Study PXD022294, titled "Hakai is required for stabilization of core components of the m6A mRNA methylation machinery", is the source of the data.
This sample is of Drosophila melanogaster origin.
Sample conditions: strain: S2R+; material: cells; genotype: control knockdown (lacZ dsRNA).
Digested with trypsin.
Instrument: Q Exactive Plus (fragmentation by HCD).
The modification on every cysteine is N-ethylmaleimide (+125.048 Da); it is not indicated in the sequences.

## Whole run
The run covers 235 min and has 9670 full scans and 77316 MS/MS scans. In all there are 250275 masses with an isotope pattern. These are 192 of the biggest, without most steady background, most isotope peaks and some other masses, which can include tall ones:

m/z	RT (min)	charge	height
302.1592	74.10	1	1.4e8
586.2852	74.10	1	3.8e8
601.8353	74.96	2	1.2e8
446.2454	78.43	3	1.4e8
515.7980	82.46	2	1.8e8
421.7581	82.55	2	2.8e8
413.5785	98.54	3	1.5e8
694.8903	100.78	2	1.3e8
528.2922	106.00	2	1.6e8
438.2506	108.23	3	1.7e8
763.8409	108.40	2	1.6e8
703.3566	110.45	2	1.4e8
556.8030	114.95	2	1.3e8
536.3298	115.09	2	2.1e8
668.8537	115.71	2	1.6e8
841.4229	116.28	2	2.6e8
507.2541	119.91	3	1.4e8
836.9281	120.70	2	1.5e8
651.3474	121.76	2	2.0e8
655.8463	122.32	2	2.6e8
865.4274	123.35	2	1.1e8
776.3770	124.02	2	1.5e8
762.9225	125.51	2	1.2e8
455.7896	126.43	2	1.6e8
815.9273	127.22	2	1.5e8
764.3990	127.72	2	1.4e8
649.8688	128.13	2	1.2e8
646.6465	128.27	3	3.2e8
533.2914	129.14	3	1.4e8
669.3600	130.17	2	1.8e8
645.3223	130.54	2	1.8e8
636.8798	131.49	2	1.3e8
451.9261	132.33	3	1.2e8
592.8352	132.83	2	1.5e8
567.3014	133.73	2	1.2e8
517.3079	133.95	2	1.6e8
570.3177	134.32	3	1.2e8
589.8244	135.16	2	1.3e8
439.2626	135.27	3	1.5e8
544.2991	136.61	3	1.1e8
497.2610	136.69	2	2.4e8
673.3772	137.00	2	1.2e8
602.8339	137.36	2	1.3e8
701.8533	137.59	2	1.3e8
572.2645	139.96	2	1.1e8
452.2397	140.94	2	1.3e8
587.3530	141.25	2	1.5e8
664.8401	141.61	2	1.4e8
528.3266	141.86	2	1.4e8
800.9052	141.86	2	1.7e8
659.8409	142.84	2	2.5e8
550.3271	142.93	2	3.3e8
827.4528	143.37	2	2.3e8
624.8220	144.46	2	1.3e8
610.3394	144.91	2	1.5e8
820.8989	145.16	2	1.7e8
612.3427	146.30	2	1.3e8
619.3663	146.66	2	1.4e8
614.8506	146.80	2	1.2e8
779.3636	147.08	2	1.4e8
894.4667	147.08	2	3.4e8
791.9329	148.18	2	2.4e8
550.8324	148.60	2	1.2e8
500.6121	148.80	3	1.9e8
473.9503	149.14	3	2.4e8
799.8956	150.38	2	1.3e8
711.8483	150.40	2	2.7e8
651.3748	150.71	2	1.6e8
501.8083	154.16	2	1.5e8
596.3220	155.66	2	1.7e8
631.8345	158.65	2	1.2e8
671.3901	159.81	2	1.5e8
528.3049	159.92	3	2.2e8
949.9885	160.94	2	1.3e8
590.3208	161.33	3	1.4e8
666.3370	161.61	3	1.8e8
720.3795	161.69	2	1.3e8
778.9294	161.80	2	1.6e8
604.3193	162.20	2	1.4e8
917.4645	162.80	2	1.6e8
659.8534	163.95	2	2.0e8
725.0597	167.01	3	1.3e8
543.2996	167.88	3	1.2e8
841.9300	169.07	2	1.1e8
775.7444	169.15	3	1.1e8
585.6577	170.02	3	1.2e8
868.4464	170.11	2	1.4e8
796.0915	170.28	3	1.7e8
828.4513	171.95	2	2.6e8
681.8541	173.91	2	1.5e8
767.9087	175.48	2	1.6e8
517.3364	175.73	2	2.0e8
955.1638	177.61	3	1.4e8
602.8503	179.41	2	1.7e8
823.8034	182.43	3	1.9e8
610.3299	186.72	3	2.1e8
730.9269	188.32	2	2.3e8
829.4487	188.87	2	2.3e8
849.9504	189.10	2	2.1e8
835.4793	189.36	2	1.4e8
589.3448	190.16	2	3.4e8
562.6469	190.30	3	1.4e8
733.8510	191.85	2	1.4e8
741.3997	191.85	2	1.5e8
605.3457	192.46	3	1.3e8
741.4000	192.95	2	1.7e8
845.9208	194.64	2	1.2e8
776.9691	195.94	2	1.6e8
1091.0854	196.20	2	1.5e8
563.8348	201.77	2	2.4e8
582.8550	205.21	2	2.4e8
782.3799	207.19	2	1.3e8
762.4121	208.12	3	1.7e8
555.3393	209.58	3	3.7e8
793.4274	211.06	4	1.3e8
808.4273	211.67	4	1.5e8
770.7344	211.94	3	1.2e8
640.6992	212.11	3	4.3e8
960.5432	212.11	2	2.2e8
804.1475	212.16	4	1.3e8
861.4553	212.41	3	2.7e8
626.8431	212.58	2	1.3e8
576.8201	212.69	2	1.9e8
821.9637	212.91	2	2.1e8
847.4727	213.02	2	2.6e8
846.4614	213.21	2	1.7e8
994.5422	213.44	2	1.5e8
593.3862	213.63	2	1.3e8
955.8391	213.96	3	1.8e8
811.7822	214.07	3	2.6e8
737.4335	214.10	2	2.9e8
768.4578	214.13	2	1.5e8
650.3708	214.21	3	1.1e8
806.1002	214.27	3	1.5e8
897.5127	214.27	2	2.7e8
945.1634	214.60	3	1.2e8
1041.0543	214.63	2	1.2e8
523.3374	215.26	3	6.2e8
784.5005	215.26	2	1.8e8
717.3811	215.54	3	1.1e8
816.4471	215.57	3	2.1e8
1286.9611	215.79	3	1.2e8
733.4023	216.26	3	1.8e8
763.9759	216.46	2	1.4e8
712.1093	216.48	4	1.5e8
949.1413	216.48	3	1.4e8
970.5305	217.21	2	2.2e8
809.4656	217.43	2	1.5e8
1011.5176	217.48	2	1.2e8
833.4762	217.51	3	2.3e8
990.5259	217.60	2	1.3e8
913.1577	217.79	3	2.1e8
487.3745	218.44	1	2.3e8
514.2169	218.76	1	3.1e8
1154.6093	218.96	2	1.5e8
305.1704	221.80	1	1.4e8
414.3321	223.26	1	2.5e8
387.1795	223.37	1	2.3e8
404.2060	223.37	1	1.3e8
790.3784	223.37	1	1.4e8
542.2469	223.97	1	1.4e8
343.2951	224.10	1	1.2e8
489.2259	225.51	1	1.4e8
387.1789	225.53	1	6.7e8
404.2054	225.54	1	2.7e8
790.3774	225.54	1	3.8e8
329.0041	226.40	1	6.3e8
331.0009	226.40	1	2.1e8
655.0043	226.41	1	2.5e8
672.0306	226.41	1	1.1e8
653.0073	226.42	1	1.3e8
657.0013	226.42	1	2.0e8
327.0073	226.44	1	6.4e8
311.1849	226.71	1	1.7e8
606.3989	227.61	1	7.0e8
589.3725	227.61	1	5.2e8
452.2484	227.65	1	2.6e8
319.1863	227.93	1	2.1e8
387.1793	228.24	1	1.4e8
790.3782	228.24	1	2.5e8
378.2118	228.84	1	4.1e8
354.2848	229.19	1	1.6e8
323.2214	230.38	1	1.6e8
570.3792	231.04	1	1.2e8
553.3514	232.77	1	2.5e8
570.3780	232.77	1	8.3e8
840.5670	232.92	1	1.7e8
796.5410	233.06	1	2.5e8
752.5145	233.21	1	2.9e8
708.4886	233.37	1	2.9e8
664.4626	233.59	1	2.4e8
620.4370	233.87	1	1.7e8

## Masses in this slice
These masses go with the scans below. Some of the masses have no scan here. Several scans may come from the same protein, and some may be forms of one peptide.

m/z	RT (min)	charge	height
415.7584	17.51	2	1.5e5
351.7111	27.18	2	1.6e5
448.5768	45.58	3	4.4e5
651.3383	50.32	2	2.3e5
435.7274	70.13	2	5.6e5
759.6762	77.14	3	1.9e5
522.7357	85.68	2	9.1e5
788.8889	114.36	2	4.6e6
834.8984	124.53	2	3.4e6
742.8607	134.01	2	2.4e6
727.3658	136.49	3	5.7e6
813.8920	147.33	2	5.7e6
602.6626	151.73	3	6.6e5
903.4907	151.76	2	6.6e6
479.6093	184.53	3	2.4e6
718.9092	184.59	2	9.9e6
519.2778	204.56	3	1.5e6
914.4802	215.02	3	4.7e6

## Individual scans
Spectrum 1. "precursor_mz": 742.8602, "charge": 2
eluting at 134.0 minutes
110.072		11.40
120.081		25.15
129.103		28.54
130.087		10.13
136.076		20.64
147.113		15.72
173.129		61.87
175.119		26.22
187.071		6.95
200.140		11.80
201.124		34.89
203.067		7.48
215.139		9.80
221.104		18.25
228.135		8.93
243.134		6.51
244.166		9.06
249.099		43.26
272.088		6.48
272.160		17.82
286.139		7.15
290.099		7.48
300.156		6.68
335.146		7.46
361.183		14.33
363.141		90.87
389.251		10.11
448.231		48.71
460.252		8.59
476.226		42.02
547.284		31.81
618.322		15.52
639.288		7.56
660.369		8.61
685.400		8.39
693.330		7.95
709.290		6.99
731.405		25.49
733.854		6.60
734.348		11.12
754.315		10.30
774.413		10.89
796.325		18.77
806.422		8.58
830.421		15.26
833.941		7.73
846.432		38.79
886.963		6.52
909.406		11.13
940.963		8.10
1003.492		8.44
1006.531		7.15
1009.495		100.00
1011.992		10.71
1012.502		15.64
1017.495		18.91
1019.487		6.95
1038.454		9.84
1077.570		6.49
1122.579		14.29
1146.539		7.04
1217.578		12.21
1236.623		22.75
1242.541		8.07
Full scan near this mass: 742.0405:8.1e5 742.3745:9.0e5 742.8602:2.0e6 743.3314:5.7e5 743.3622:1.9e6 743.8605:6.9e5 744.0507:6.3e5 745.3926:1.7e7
Ion assignments: 175.119 -> y1 +R | 389.251 -> y3 +LT | 618.322 -> y5 +ND | 731.405 -> y6 +I | 846.432 -> y7 +D | 1009.495 -> y8 +Y | 1122.579 -> y9 +I | 1236.623 -> y10 +N | 249.099 -> b2 +(-17.03)-QH | 363.141 -> b3 +N | 476.226 -> b4 +I | 639.288 -> b5 +Y | 754.315 -> b6 +D | 221.104 -> a2 | 335.146 -> a3 | 448.231 -> a4 | 733.854 -> precursor-H2O++ | 734.348 -> precursor-NH3++ | 200.140 -> internal NI-CO | 215.139 -> internal LT | 228.135 -> internal NI | 110.072 -> immonium H | 136.076 -> immonium Y
Peptide call: (-17.03)-QHNIYDINDLTR, secure
Source protein: Prominin-like protein (promL, P82295)

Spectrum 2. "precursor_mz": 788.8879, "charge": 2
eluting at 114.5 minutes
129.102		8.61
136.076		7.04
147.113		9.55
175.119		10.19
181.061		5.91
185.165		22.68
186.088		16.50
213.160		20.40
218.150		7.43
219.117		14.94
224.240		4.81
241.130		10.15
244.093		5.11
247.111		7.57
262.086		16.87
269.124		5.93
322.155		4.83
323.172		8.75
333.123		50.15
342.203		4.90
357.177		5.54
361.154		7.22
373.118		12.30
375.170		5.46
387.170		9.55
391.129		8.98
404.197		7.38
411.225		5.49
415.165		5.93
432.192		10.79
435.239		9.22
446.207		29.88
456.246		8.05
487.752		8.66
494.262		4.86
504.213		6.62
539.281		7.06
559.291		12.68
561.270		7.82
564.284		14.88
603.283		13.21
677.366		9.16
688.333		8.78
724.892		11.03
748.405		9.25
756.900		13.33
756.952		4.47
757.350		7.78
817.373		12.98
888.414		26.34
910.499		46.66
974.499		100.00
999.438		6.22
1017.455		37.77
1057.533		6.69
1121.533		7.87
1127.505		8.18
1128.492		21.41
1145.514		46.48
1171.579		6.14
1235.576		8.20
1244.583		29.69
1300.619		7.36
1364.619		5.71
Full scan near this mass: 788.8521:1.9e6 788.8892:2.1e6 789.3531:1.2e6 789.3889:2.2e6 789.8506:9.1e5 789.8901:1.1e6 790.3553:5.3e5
Ion assignments: 175.119 -> y1 +R | 322.155 -> y2 +M(+15.99) | 435.239 -> y3 +L | 564.284 -> y4 +E | 677.366 -> y5 +L | 748.405 -> y6 +A | 974.499 -> y8 +PE | 487.752 -> y8++ | 1121.533 -> y9 +M(+15.99) | 561.270 -> y9++ | 1235.576 -> y10 +N | 1364.619 -> y11 +E | 213.160 -> b2 +VL | 342.203 -> b3 +E | 456.246 -> b4 +N | 603.283 -> b5 +M(+15.99) | 910.499 -> y8-CH4SO | 1057.533 -> y9-CH4SO | 1171.579 -> y10-CH4SO | 1300.619 -> y11-CH4SO | 539.281 -> b5-CH4SO | 185.165 -> a2 | 357.177 -> internal LEN | 373.118 -> internal ENM(+15.99)-H2O | 391.129 -> internal ENM(+15.99) | 411.225 -> internal PEAL | 504.213 -> internal LENM(+15.99)
Peptide call: VLENM(+15.99)PEALELM(+15.99)R, secure
Source protein: Prominin-like protein (promL, P82295)
Probably co-isolated: ANM(+15.99)VQEAEEICAK (2+), giving 147.113 -> y1 | 186.088 -> b2 | 218.150 -> y2 | 333.123 -> b3 | 432.192 -> b4 | 446.207 -> y3 | 559.291 -> y4 | 688.333 -> y5 | 817.373 -> y6 | 888.414 -> y7 | 1017.455 -> y8 | 1145.514 -> y9 | 1244.583 -> y10

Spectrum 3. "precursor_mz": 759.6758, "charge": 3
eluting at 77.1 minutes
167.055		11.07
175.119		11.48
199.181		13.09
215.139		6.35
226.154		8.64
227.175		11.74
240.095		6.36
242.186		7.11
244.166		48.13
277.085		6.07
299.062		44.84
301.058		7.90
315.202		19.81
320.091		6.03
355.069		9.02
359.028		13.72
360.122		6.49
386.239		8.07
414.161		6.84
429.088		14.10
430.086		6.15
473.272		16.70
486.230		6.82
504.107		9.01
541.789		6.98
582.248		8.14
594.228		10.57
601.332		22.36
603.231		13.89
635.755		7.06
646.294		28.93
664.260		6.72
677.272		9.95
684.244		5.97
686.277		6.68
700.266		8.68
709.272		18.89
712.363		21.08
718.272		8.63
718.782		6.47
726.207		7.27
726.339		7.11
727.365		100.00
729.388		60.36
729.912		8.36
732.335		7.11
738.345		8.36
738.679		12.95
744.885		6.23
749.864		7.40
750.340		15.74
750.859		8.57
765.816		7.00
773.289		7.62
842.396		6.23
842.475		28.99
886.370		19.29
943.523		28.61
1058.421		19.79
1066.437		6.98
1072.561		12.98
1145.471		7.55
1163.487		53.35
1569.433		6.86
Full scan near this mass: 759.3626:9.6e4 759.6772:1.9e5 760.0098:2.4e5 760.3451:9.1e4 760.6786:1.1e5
Ion assignments: 244.166 -> y2 +PK | 315.202 -> y3 +A | 386.239 -> y4 +A | 473.272 -> y5 +S | 601.332 -> y6 +Q | 729.388 -> y7 +Q | 842.475 -> y8 +I | 943.523 -> y9 +T | 1072.561 -> y10 +E | 773.289 -> b8 | 886.370 -> b9 +L | 1058.421 -> b11 +GD | 603.231 -> b12++ +M(+15.99) | 718.272 -> b14++ +ET | 226.154 -> y2-H2O | 712.363 -> y7-NH3 | 414.161 -> b5-CH4SO | 684.244 -> b7-H2O | 594.228 -> b12-H2O++ | 709.272 -> b14-H2O++ | 765.816 -> b15-H2O++ | 738.345 -> precursor-CH4SO+++ | 320.091 -> internal GDM(+15.99) | 738.679 -> precursor-CH4SO+++ isotope
Peptide call: GSDM(+15.99)AHSALGDM(+15.99)ETIQQSAAPK, secure
Source protein: ADP-ribosylation factor GTPase activating protein 3, isoform H (ArfGAP3, A8JNX0)

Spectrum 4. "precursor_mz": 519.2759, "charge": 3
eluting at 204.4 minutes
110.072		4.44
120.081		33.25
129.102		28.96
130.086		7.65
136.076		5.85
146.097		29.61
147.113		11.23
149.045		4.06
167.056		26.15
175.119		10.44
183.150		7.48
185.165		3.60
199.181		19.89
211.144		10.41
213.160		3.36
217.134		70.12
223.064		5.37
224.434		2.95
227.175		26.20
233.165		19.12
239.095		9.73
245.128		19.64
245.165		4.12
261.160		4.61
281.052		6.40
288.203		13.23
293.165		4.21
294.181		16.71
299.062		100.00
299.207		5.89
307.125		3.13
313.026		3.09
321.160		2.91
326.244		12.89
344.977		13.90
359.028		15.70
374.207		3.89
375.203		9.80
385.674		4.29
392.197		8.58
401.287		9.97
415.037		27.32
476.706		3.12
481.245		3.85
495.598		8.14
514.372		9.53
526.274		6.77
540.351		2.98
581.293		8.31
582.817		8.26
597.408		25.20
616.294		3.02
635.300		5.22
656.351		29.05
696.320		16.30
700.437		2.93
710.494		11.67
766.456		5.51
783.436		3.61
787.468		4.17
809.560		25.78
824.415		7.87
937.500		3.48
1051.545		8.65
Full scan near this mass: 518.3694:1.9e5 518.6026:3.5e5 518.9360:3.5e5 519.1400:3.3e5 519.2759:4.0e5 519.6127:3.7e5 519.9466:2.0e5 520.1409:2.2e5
Ion assignments: nothing assigned
Peptide call: no peptide assigned

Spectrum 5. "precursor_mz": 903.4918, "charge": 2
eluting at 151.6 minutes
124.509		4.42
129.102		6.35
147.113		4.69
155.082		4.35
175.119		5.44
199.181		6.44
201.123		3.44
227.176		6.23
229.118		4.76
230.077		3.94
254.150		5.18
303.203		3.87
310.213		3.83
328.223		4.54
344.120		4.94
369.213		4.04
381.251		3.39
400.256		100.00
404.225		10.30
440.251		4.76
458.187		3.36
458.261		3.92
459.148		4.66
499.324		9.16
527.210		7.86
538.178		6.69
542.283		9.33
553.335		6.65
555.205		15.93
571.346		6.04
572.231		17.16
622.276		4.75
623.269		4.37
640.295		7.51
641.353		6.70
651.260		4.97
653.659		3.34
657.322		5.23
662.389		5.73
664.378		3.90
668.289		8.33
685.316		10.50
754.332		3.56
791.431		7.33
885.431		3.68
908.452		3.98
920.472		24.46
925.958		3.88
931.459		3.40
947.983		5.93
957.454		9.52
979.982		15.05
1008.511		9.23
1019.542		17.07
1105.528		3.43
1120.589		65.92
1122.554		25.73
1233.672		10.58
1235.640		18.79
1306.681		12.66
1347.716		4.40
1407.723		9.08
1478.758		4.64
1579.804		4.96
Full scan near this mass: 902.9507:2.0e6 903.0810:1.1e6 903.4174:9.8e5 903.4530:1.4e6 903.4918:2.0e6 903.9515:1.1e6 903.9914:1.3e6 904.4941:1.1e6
Ion assignments: 175.119 -> y1 +R | 404.225 -> y3 +QT | 664.378 -> y5 +FI | 1008.511 -> y8 +SEQ | 1122.554 -> y9 +N | 1235.640 -> y10 +I | 1306.681 -> y11 +A | 1407.723 -> y12 +T | 1478.758 -> y13 +A | 1579.804 -> y14 +T | 227.176 -> b2 +IL | 328.223 -> b3 +T | 571.346 -> b6 +ATA | 1105.528 -> y9-NH3 | 310.213 -> b3-H2O | 381.251 -> b4-H2O | 553.335 -> b6-H2O | 199.181 -> a2
Peptide call: ILTATAINSEQFIQTR, secure
Source protein: Prominin-like protein (promL, P82295)
Probably co-isolated: LDDNNITVEEYVPGVK (2+), giving 147.113 -> y1 | 229.118 -> b2 | 303.203 -> y3 | 400.256 -> y4 | 458.187 -> b4 | 499.324 -> y5 | 572.231 -> b5 | 662.389 -> y6 | 685.316 -> b6 | 791.431 -> y7 | 885.431 -> b8 | 920.472 -> y8 | 1019.542 -> y9 | 1120.589 -> y10 | 1233.672 -> y11 | 1347.716 -> y12

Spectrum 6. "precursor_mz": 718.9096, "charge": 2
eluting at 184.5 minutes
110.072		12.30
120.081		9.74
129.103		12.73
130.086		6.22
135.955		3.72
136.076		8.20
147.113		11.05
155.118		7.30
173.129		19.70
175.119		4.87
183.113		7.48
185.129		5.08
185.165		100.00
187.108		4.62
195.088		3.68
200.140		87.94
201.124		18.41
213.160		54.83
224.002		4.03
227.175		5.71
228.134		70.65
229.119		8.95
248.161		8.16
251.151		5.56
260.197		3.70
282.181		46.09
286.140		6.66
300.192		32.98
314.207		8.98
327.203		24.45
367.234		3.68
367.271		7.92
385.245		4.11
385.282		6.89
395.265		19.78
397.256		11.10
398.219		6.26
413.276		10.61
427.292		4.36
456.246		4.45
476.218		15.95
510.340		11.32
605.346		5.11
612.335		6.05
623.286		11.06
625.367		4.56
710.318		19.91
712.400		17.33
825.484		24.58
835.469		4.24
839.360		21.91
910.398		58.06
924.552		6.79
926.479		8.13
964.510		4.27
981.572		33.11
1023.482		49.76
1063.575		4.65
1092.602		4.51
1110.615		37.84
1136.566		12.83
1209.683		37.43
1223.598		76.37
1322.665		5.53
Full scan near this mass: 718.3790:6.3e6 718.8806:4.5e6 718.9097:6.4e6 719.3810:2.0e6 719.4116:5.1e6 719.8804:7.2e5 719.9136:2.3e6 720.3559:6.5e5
Ion assignments: 147.113 -> y1 +K | 260.197 -> y2 +I | 397.256 -> y3 +H | 510.340 -> y4 +I | 625.367 -> y5 +D | 712.400 -> y6 +S | 825.484 -> y7 +L | 924.552 -> y8 +V | 981.572 -> y9 +G | 1110.615 -> y10 +E | 1209.683 -> y11 +V | 605.346 -> y11++ | 228.134 -> b2 +NI | 327.203 -> b3 +V | 456.246 -> b4 +E | 612.335 -> b6 +GV | 129.103 -> y1-H2O | 130.086 -> y1-NH3 | 1092.602 -> y10-H2O | 200.140 -> a2 | 286.140 -> internal VEG | 110.072 -> immonium H
Peptide call: NIVEGVLSDIHIK, secure
Source protein: Prominin-like protein (promL, P82295)
Probably co-isolated: IVSIIAESFCTK (2+), giving 213.160 -> b2 | 248.161 -> y2 | 300.192 -> b3 | 413.276 -> b4 | 476.218 -> y3 | 623.286 -> y4 | 710.318 -> y5 | 839.360 -> y6 | 910.398 -> y7 | 1023.482 -> y8 | 1136.566 -> y9 | 1223.598 -> y10 | 1322.665 -> y11

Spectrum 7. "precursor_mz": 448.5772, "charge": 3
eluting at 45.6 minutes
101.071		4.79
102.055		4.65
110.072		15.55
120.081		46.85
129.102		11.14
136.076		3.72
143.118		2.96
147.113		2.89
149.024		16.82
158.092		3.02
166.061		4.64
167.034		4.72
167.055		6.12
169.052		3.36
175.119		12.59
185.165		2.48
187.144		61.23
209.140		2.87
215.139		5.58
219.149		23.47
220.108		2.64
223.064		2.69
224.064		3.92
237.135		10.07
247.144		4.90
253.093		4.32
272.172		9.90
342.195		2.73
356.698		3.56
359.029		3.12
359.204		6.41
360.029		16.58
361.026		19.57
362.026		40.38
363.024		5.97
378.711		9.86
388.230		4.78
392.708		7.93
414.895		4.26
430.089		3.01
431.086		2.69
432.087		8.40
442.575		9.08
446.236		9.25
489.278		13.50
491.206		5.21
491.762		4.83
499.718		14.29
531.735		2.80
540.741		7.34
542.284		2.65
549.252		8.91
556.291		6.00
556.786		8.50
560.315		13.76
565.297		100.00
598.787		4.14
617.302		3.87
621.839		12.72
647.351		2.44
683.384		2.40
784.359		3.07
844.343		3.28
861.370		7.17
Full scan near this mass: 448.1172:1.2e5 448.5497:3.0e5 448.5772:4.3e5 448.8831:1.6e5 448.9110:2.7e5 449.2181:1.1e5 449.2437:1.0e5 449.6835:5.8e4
Ion assignments: 175.119 -> y1 +R | 388.230 -> y3 +NV | 489.278 -> y4 +T | 560.315 -> y5 +A | 491.762 -> y8++ +REH | 565.297 -> y9++ +F | 621.839 -> y10++ +I | 414.895 -> y10+++ | 215.139 -> b2 +TI | 647.351 -> b5 +FRE | 392.708 -> b6++ +H | 158.092 -> y1-NH3 | 556.291 -> y9-H2O++ | 556.786 -> y9-NH3++ | 187.144 -> a2 | 442.575 -> precursor-H2O+++ | 102.055 -> immonium E | 110.072 -> immonium H | 120.081 -> immonium F
Peptide call: TIFREHATNVR, secure
Source protein: Prominin-like protein (promL, P82295)

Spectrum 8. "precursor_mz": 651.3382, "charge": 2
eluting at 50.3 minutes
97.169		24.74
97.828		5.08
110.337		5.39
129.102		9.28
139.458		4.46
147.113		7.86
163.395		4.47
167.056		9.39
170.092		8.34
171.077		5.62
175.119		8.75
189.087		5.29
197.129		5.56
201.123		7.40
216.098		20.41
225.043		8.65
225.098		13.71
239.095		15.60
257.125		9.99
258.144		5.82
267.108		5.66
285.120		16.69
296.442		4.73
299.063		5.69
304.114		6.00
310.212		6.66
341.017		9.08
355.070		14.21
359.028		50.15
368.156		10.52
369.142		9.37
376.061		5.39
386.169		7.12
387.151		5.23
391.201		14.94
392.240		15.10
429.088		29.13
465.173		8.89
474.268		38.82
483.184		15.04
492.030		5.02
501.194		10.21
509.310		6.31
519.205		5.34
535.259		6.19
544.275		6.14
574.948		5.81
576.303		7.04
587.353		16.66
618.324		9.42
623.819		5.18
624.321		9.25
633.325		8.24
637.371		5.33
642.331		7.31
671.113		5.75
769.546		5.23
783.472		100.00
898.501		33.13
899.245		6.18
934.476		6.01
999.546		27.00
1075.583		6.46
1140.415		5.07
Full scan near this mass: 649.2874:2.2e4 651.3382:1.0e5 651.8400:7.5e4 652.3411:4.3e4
Ion assignments: 147.113 -> y1 +K | 474.268 -> y4 +AQQ | 587.353 -> y5 +I | 783.472 -> y7 +PV | 392.240 -> y7++ | 898.501 -> y8 +D | 999.546 -> y9 +T | 216.098 -> b3 +GGT | 519.205 -> b6 +STD | 129.102 -> y1-H2O | 258.144 -> y2-NH3 | 285.120 -> b4-H2O | 386.169 -> b5-H2O | 501.194 -> b6-H2O | 642.331 -> precursor-H2O++ | 171.077 -> internal TS-H2O | 189.087 -> internal TS | 197.129 -> internal PV | 257.125 -> internal QQ | 304.114 -> internal STD | 310.212 -> internal PVI | 509.310 -> internal PVIAQ | 637.371 -> internal PVIAQQ
Peptide call: GGTSTDPVIAQQK, secure
Source protein: ADP-ribosylation factor GTPase activating protein 3, isoform H (ArfGAP3, A8JNX0)

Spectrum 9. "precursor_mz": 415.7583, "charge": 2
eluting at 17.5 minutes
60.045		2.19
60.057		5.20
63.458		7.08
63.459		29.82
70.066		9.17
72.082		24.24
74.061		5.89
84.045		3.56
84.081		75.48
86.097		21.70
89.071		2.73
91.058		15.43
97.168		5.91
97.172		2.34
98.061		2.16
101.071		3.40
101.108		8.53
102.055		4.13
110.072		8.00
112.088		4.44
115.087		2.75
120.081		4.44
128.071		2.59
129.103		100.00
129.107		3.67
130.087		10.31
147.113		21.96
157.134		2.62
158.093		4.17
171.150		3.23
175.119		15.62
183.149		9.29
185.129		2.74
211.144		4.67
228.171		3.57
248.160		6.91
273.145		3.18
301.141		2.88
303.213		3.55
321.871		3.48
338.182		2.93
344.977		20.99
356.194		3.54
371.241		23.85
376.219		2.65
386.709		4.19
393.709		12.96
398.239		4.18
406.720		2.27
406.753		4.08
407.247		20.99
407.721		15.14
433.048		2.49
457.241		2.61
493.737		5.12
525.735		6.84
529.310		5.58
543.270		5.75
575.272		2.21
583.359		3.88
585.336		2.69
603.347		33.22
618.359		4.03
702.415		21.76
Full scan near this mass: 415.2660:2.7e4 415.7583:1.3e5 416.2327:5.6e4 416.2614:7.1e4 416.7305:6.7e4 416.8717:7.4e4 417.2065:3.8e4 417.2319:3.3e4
Ion assignments: 147.113 -> y1 +K | 248.160 -> y2 +T | 376.219 -> y4 +GA | 603.347 -> y7 +GGL | 702.415 -> y8 +V | 228.171 -> b2 +KV | 583.359 -> b7 | 129.103 -> y1-H2O | 130.087 -> y1-NH3 | 585.336 -> y7-H2O | 211.144 -> b2-NH3 | 101.108 -> a1 | 406.753 -> precursor-H2O++ | 407.247 -> precursor-NH3++ | 72.082 -> immonium V | 74.061 -> immonium T | 84.081 -> immonium K-NH3 | 86.097 -> immonium L/I
Peptide call: KVGGLGATK, probable
Source protein: ADP-ribosylation factor GTPase activating protein 3, isoform H (ArfGAP3, A8JNX0)

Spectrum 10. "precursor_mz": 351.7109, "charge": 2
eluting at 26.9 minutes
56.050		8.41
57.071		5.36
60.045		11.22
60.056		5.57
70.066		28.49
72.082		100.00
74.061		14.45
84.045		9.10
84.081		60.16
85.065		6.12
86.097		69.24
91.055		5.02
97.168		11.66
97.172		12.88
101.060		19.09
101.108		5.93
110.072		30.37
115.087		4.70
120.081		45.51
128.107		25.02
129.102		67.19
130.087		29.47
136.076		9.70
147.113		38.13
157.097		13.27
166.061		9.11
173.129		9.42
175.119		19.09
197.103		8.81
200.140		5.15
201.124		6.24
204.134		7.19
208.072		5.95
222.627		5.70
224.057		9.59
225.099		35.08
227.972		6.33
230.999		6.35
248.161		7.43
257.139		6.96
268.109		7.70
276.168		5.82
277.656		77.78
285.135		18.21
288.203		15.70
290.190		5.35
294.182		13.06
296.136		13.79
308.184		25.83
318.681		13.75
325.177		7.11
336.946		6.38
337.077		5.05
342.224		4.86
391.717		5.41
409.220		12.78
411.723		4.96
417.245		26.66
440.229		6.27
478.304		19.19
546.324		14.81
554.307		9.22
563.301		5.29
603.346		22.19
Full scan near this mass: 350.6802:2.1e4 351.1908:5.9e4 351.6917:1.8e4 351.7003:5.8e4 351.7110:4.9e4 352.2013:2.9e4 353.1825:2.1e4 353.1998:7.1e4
Compared with scan 9, the neutral mass is about 128.09 Da lighter. Recurring here: scan 9's y1, y2 and y7.
Ion assignments: 147.113 -> y1 +K | 248.161 -> y2 +T | 546.324 -> y6 | 603.346 -> y7 +G | 157.097 -> b2 +VG | 130.087 -> y1-NH3 | 129.102 -> a2 | 72.082 -> immonium V | 74.061 -> immonium T | 84.081 -> immonium K-NH3 | 86.097 -> immonium L/I | 101.108 -> immonium K
Peptide call: VGGLGATK, probable
Source protein: ADP-ribosylation factor GTPase activating protein 3, isoform H (ArfGAP3, A8JNX0)

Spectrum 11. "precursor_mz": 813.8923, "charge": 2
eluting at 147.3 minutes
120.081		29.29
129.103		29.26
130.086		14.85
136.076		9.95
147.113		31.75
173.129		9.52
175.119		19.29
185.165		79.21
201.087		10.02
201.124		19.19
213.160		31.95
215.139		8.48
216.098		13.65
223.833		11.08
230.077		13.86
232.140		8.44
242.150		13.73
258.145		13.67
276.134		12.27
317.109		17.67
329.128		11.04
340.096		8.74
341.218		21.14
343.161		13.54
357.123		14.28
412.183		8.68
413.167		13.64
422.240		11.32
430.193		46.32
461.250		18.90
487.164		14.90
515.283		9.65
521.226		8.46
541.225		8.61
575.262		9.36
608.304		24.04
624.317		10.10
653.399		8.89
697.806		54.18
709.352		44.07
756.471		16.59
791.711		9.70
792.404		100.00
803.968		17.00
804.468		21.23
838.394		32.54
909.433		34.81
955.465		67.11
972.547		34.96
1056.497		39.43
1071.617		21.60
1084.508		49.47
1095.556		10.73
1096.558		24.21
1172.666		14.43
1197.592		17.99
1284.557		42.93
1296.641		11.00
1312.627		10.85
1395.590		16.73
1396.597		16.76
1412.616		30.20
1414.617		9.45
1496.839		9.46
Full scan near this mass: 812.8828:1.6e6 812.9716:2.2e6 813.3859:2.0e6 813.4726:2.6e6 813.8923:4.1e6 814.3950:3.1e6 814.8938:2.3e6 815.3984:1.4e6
Ion assignments: 147.113 -> y1 +K | 461.250 -> y4 +GWA | 624.317 -> y5 +Y | 792.404 -> y7 +PA | 955.465 -> y8 +Y | 1084.508 -> y9 +E | 1197.592 -> y10 +L | 1312.627 -> y11 +D | 201.124 -> b2 +LS | 430.193 -> b4 +ND | 129.103 -> y1-H2O | 130.086 -> y1-NH3 | 412.183 -> b4-H2O | 413.167 -> b4-NH3 | 173.129 -> a2 | 317.109 -> internal SND | 343.161 -> internal NDL | 521.226 -> internal DLEY | 575.262 -> internal PAYGW | 136.076 -> immonium Y
Peptide call: LSNDLEYPAYGWAK, secure
Source protein: Prominin-like protein (promL, P82295)

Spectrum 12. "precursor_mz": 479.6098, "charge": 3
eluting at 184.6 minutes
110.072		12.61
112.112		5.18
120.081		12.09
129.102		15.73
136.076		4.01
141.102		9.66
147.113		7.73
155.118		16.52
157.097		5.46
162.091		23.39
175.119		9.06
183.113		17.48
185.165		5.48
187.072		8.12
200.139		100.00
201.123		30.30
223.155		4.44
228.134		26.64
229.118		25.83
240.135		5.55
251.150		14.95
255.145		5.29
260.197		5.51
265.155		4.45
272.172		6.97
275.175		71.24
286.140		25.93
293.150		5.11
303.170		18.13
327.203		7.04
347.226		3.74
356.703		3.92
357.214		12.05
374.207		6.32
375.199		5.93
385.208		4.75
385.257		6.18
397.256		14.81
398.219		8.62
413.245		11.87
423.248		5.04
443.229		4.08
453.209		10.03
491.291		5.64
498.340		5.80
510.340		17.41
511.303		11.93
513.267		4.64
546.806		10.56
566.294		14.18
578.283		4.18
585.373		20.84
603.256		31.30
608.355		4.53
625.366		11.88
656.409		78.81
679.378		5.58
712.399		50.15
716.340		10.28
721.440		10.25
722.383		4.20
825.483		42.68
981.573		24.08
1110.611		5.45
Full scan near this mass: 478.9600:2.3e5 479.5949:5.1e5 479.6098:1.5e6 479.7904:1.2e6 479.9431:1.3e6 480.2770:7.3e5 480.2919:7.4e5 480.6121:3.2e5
The same neutral mass as scan 6, at another charge and at about the same time. Shared peaks include scan 6's y2, y3, y4, y5, y6, y7, y9 and y10.
Ion assignments: 147.113 -> y1 +K | 260.197 -> y2 +I | 397.256 -> y3 +H | 510.340 -> y4 +I | 625.366 -> y5 +D | 712.399 -> y6 +S | 356.703 -> y6++ | 825.483 -> y7 +L | 413.245 -> y7++ | 981.573 -> y9 +GV | 491.291 -> y9++ | 1110.611 -> y10 +E | 228.134 -> b2 +NI | 327.203 -> b3 +V | 513.267 -> b5 +EG | 129.102 -> y1-H2O | 546.806 -> y10-H2O++ | 200.139 -> a2 | 286.140 -> internal VEG | 357.214 -> internal GVLS | 385.208 -> internal VEGV | 453.209 -> internal SDIH | 110.072 -> immonium H
Peptide call: NIVEGVLSDIHIK, secure
Source protein: Prominin-like protein (promL, P82295)
Probably co-isolated: FIHIPLICAER (3+), giving 175.119 -> y1 | 375.199 -> y3 | 398.219 -> b3 | 511.303 -> b4 | 603.256 -> y4 | 608.355 -> b5 | 716.340 -> y5 | 721.440 -> b6

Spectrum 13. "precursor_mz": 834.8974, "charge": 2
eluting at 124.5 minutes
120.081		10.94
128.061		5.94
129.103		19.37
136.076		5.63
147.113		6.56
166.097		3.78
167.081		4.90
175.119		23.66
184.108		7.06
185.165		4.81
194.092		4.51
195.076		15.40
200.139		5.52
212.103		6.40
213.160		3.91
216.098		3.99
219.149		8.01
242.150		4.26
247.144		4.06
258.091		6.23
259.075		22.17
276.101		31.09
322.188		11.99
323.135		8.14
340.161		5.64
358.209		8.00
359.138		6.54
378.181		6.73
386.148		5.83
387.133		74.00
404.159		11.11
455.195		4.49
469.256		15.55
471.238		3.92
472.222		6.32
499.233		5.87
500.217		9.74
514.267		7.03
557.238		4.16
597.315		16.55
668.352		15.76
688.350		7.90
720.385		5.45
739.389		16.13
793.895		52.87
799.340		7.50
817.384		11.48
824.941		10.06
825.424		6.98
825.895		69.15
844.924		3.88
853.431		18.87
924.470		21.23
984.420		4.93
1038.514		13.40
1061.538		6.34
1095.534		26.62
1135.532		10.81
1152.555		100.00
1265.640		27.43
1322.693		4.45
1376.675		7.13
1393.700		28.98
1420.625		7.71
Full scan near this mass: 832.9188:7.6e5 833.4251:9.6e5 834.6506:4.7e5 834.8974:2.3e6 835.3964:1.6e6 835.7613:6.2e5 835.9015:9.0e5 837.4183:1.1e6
Ion assignments: 175.119 -> y1 +R | 322.188 -> y2 +F | 469.256 -> y3 +F | 597.315 -> y4 +Q | 668.352 -> y5 +A | 739.389 -> y6 +A | 853.431 -> y7 +N | 924.470 -> y8 +A | 1038.514 -> y9 +N | 1095.534 -> y10 +G | 1152.555 -> y11 +G | 1265.640 -> y12 +L | 1393.700 -> y13 +Q | 276.101 -> b2 +QM(+15.99) | 404.159 -> b3 +Q | 1135.532 -> y11-NH3 | 1376.675 -> y13-NH3 | 212.103 -> b2-CH4SO | 258.091 -> b2-H2O | 259.075 -> b2-NH3 | 340.161 -> b3-CH4SO | 386.148 -> b3-H2O | 387.133 -> b3-NH3 | 499.233 -> b4-H2O | 500.217 -> b4-NH3 | 557.238 -> b5-NH3 | 799.340 -> b8-NH3 | 984.420 -> b10-NH3 | 825.895 -> precursor-H2O++ | 242.150 -> internal QL | 120.081 -> immonium F
Peptide call: QM(+15.99)QLGGNANAAQFFR, secure
Source protein: ADP-ribosylation factor GTPase activating protein 3, isoform H (ArfGAP3, A8JNX0)

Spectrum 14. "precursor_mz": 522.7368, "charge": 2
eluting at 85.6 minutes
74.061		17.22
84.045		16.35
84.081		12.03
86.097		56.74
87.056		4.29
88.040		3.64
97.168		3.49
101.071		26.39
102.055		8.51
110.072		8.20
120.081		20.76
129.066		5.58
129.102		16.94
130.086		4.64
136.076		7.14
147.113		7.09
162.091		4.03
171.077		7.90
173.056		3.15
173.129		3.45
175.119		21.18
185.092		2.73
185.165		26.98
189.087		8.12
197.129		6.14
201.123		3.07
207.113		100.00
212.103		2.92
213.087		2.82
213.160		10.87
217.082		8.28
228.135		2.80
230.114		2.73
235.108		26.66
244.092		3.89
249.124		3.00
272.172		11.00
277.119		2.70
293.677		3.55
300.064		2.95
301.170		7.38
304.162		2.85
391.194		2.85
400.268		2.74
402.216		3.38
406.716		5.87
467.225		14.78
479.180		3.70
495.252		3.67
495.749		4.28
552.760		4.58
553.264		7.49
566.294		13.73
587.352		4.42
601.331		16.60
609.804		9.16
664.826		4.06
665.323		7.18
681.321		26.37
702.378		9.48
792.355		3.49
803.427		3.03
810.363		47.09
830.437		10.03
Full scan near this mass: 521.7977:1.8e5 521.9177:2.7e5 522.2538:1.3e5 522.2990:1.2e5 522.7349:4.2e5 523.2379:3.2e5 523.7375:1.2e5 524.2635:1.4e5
Ion assignments: 175.119 -> y1 +R | 304.162 -> y2 +E | 467.225 -> y3 +Y | 566.294 -> y4 +V | 681.321 -> y5 +D | 810.363 -> y6 +E | 235.108 -> b2 +SF | 479.180 -> b4 +ED | 792.355 -> y6-H2O | 207.113 -> a2 | 249.124 -> internal FE-CO | 277.119 -> internal FE | 84.045 -> immonium E-H2O | 88.040 -> immonium D | 102.055 -> immonium E | 120.081 -> immonium F | 136.076 -> immonium Y
Peptide call: SFEDVYER, secure
Source protein: Prominin-like protein (promL, P82295)
Probably co-isolated: LVQTPLTDR (2+), giving 213.160 -> b2 | 391.194 -> y3 | 601.331 -> y5 | 702.378 -> y6 | 830.437 -> y7

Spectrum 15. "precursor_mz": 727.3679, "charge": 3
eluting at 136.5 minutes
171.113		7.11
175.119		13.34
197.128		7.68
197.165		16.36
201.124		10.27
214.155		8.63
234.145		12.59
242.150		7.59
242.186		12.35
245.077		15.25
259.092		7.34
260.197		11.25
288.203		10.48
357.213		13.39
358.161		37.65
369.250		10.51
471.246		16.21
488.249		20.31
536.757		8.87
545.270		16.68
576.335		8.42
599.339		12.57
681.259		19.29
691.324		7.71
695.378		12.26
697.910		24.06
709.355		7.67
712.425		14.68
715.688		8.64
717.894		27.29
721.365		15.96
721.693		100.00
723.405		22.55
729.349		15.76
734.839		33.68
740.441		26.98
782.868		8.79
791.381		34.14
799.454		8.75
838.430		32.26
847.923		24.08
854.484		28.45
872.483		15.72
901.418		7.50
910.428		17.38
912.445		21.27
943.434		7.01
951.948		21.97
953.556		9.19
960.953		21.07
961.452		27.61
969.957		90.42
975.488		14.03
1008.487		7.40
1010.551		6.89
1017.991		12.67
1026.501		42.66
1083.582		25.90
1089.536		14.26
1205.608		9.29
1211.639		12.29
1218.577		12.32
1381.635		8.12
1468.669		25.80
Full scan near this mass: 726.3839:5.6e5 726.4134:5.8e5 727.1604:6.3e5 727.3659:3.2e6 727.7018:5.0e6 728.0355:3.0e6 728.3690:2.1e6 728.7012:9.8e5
Ion assignments: 260.197 -> y2 +IK | 576.335 -> y5 +TNT | 723.405 -> y6 +F | 838.430 -> y7 +D | 975.488 -> y8 +H | 488.249 -> y8++ | 1089.536 -> y9 +N | 545.270 -> y9++ | 1218.577 -> y10 +E | 1381.635 -> y11 +Y | 691.324 -> y11++ | 1468.669 -> y12 +S | 734.839 -> y12++ | 791.381 -> y13++ +I | 847.923 -> y14++ +L | 912.445 -> y15++ +E | 969.957 -> y16++ +D | 1026.501 -> y17++ +I | 242.186 -> b2 +KI | 357.213 -> b3 +D | 599.339 -> b5 +EL | 712.425 -> b6 +I | 799.454 -> b7 +S | 1205.608 -> b10 +YEN | 729.349 -> b12++ +HD | 910.428 -> b15++ +FTN | 960.953 -> b16++ +T | 536.757 -> y9-NH3++ | 782.868 -> y13-NH3++ | 961.452 -> y16-NH3++ | 1017.991 -> y17-NH3++ | 901.418 -> b15-H2O++ | 951.948 -> b16-H2O++ | 1008.487 -> b17-H2O++ | 721.365 -> precursor-H2O+++ | 721.693 -> precursor-NH3+++ | 201.124 -> internal IS | 245.077 -> internal DE | 358.161 -> internal IDE | 471.246 -> internal IDEL
Peptide call: KIDELISYENHDFTNTIK, secure
Source protein: Prominin-like protein (promL, P82295)

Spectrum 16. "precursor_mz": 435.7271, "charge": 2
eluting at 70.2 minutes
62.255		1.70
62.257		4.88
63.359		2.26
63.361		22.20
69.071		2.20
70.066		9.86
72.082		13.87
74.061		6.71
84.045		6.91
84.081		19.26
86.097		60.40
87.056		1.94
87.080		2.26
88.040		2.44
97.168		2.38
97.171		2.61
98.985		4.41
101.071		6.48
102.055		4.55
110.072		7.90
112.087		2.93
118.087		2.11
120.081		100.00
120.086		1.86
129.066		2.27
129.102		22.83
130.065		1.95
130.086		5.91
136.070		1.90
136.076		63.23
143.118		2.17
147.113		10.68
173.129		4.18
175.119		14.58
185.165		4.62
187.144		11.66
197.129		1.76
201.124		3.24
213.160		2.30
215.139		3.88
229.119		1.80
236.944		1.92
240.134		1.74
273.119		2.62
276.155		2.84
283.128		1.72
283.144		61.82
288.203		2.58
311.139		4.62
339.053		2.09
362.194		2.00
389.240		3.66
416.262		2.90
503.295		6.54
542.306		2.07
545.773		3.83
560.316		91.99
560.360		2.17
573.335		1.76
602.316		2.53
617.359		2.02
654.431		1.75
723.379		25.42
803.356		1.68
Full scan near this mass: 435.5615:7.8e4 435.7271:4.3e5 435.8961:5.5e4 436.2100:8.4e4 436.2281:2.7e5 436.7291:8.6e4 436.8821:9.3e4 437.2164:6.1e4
Ion assignments: 175.119 -> y1 +R | 288.203 -> y2 +L | 416.262 -> y3 +Q | 503.295 -> y4 +S | 560.316 -> y5 +G | 723.379 -> y6 +Y | 362.194 -> y6++ | 311.139 -> b2 +FY | 542.306 -> y5-H2O | 283.144 -> a2 | 273.119 -> internal GSQ | 84.045 -> immonium Q-NH3 | 86.097 -> immonium L/I | 101.071 -> immonium Q | 112.087 -> immonium R-NH3 | 120.081 -> immonium F | 136.076 -> immonium Y
Peptide call: FYGSQLR, secure
Source protein: Prominin-like protein (promL, P82295)

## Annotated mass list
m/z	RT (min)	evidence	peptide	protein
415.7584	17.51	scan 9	KVGGLGATK	ArfGAP3
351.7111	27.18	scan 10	VGGLGATK	ArfGAP3
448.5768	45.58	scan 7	TIFREHATNVR	promL
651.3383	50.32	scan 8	GGTSTDPVIAQQK	ArfGAP3
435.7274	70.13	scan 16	FYGSQLR	promL
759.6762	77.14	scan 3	GSDM(+15.99)AHSALGDM(+15.99)ETIQQSAAPK	ArfGAP3
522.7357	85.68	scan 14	SFEDVYER	promL
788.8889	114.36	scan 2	VLENM(+15.99)PEALELM(+15.99)R	promL
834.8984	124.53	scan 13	QM(+15.99)QLGGNANAAQFFR	ArfGAP3
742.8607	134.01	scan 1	(-17.03)-QHNIYDINDLTR	promL
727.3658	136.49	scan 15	KIDELISYENHDFTNTIK	promL
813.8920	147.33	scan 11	LSNDLEYPAYGWAK	promL
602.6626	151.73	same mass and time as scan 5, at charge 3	ILTATAINSEQFIQTR	promL
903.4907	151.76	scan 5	ILTATAINSEQFIQTR	promL
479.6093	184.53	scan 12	NIVEGVLSDIHIK	promL
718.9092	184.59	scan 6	NIVEGVLSDIHIK	promL
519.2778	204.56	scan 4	no label	-
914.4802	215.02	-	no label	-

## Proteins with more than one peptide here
- Scans 1, 2, 5, 6, 7, 11, 12, 14, 15 and 16: 9 peptides of Prominin-like protein (promL, P82295). These scans cover residues 314-326, 337-343, 445-468, 475-482, 627-638, 712-725 and 759-792 of its 1013 residues.
- Scans 3, 8, 9, 10 and 13: 5 peptides of ADP-ribosylation factor GTPase activating protein 3, isoform H (ArfGAP3, A8JNX0). These scans cover residues 82-96, 229-237, 320-341 and 440-452 of its 553 residues.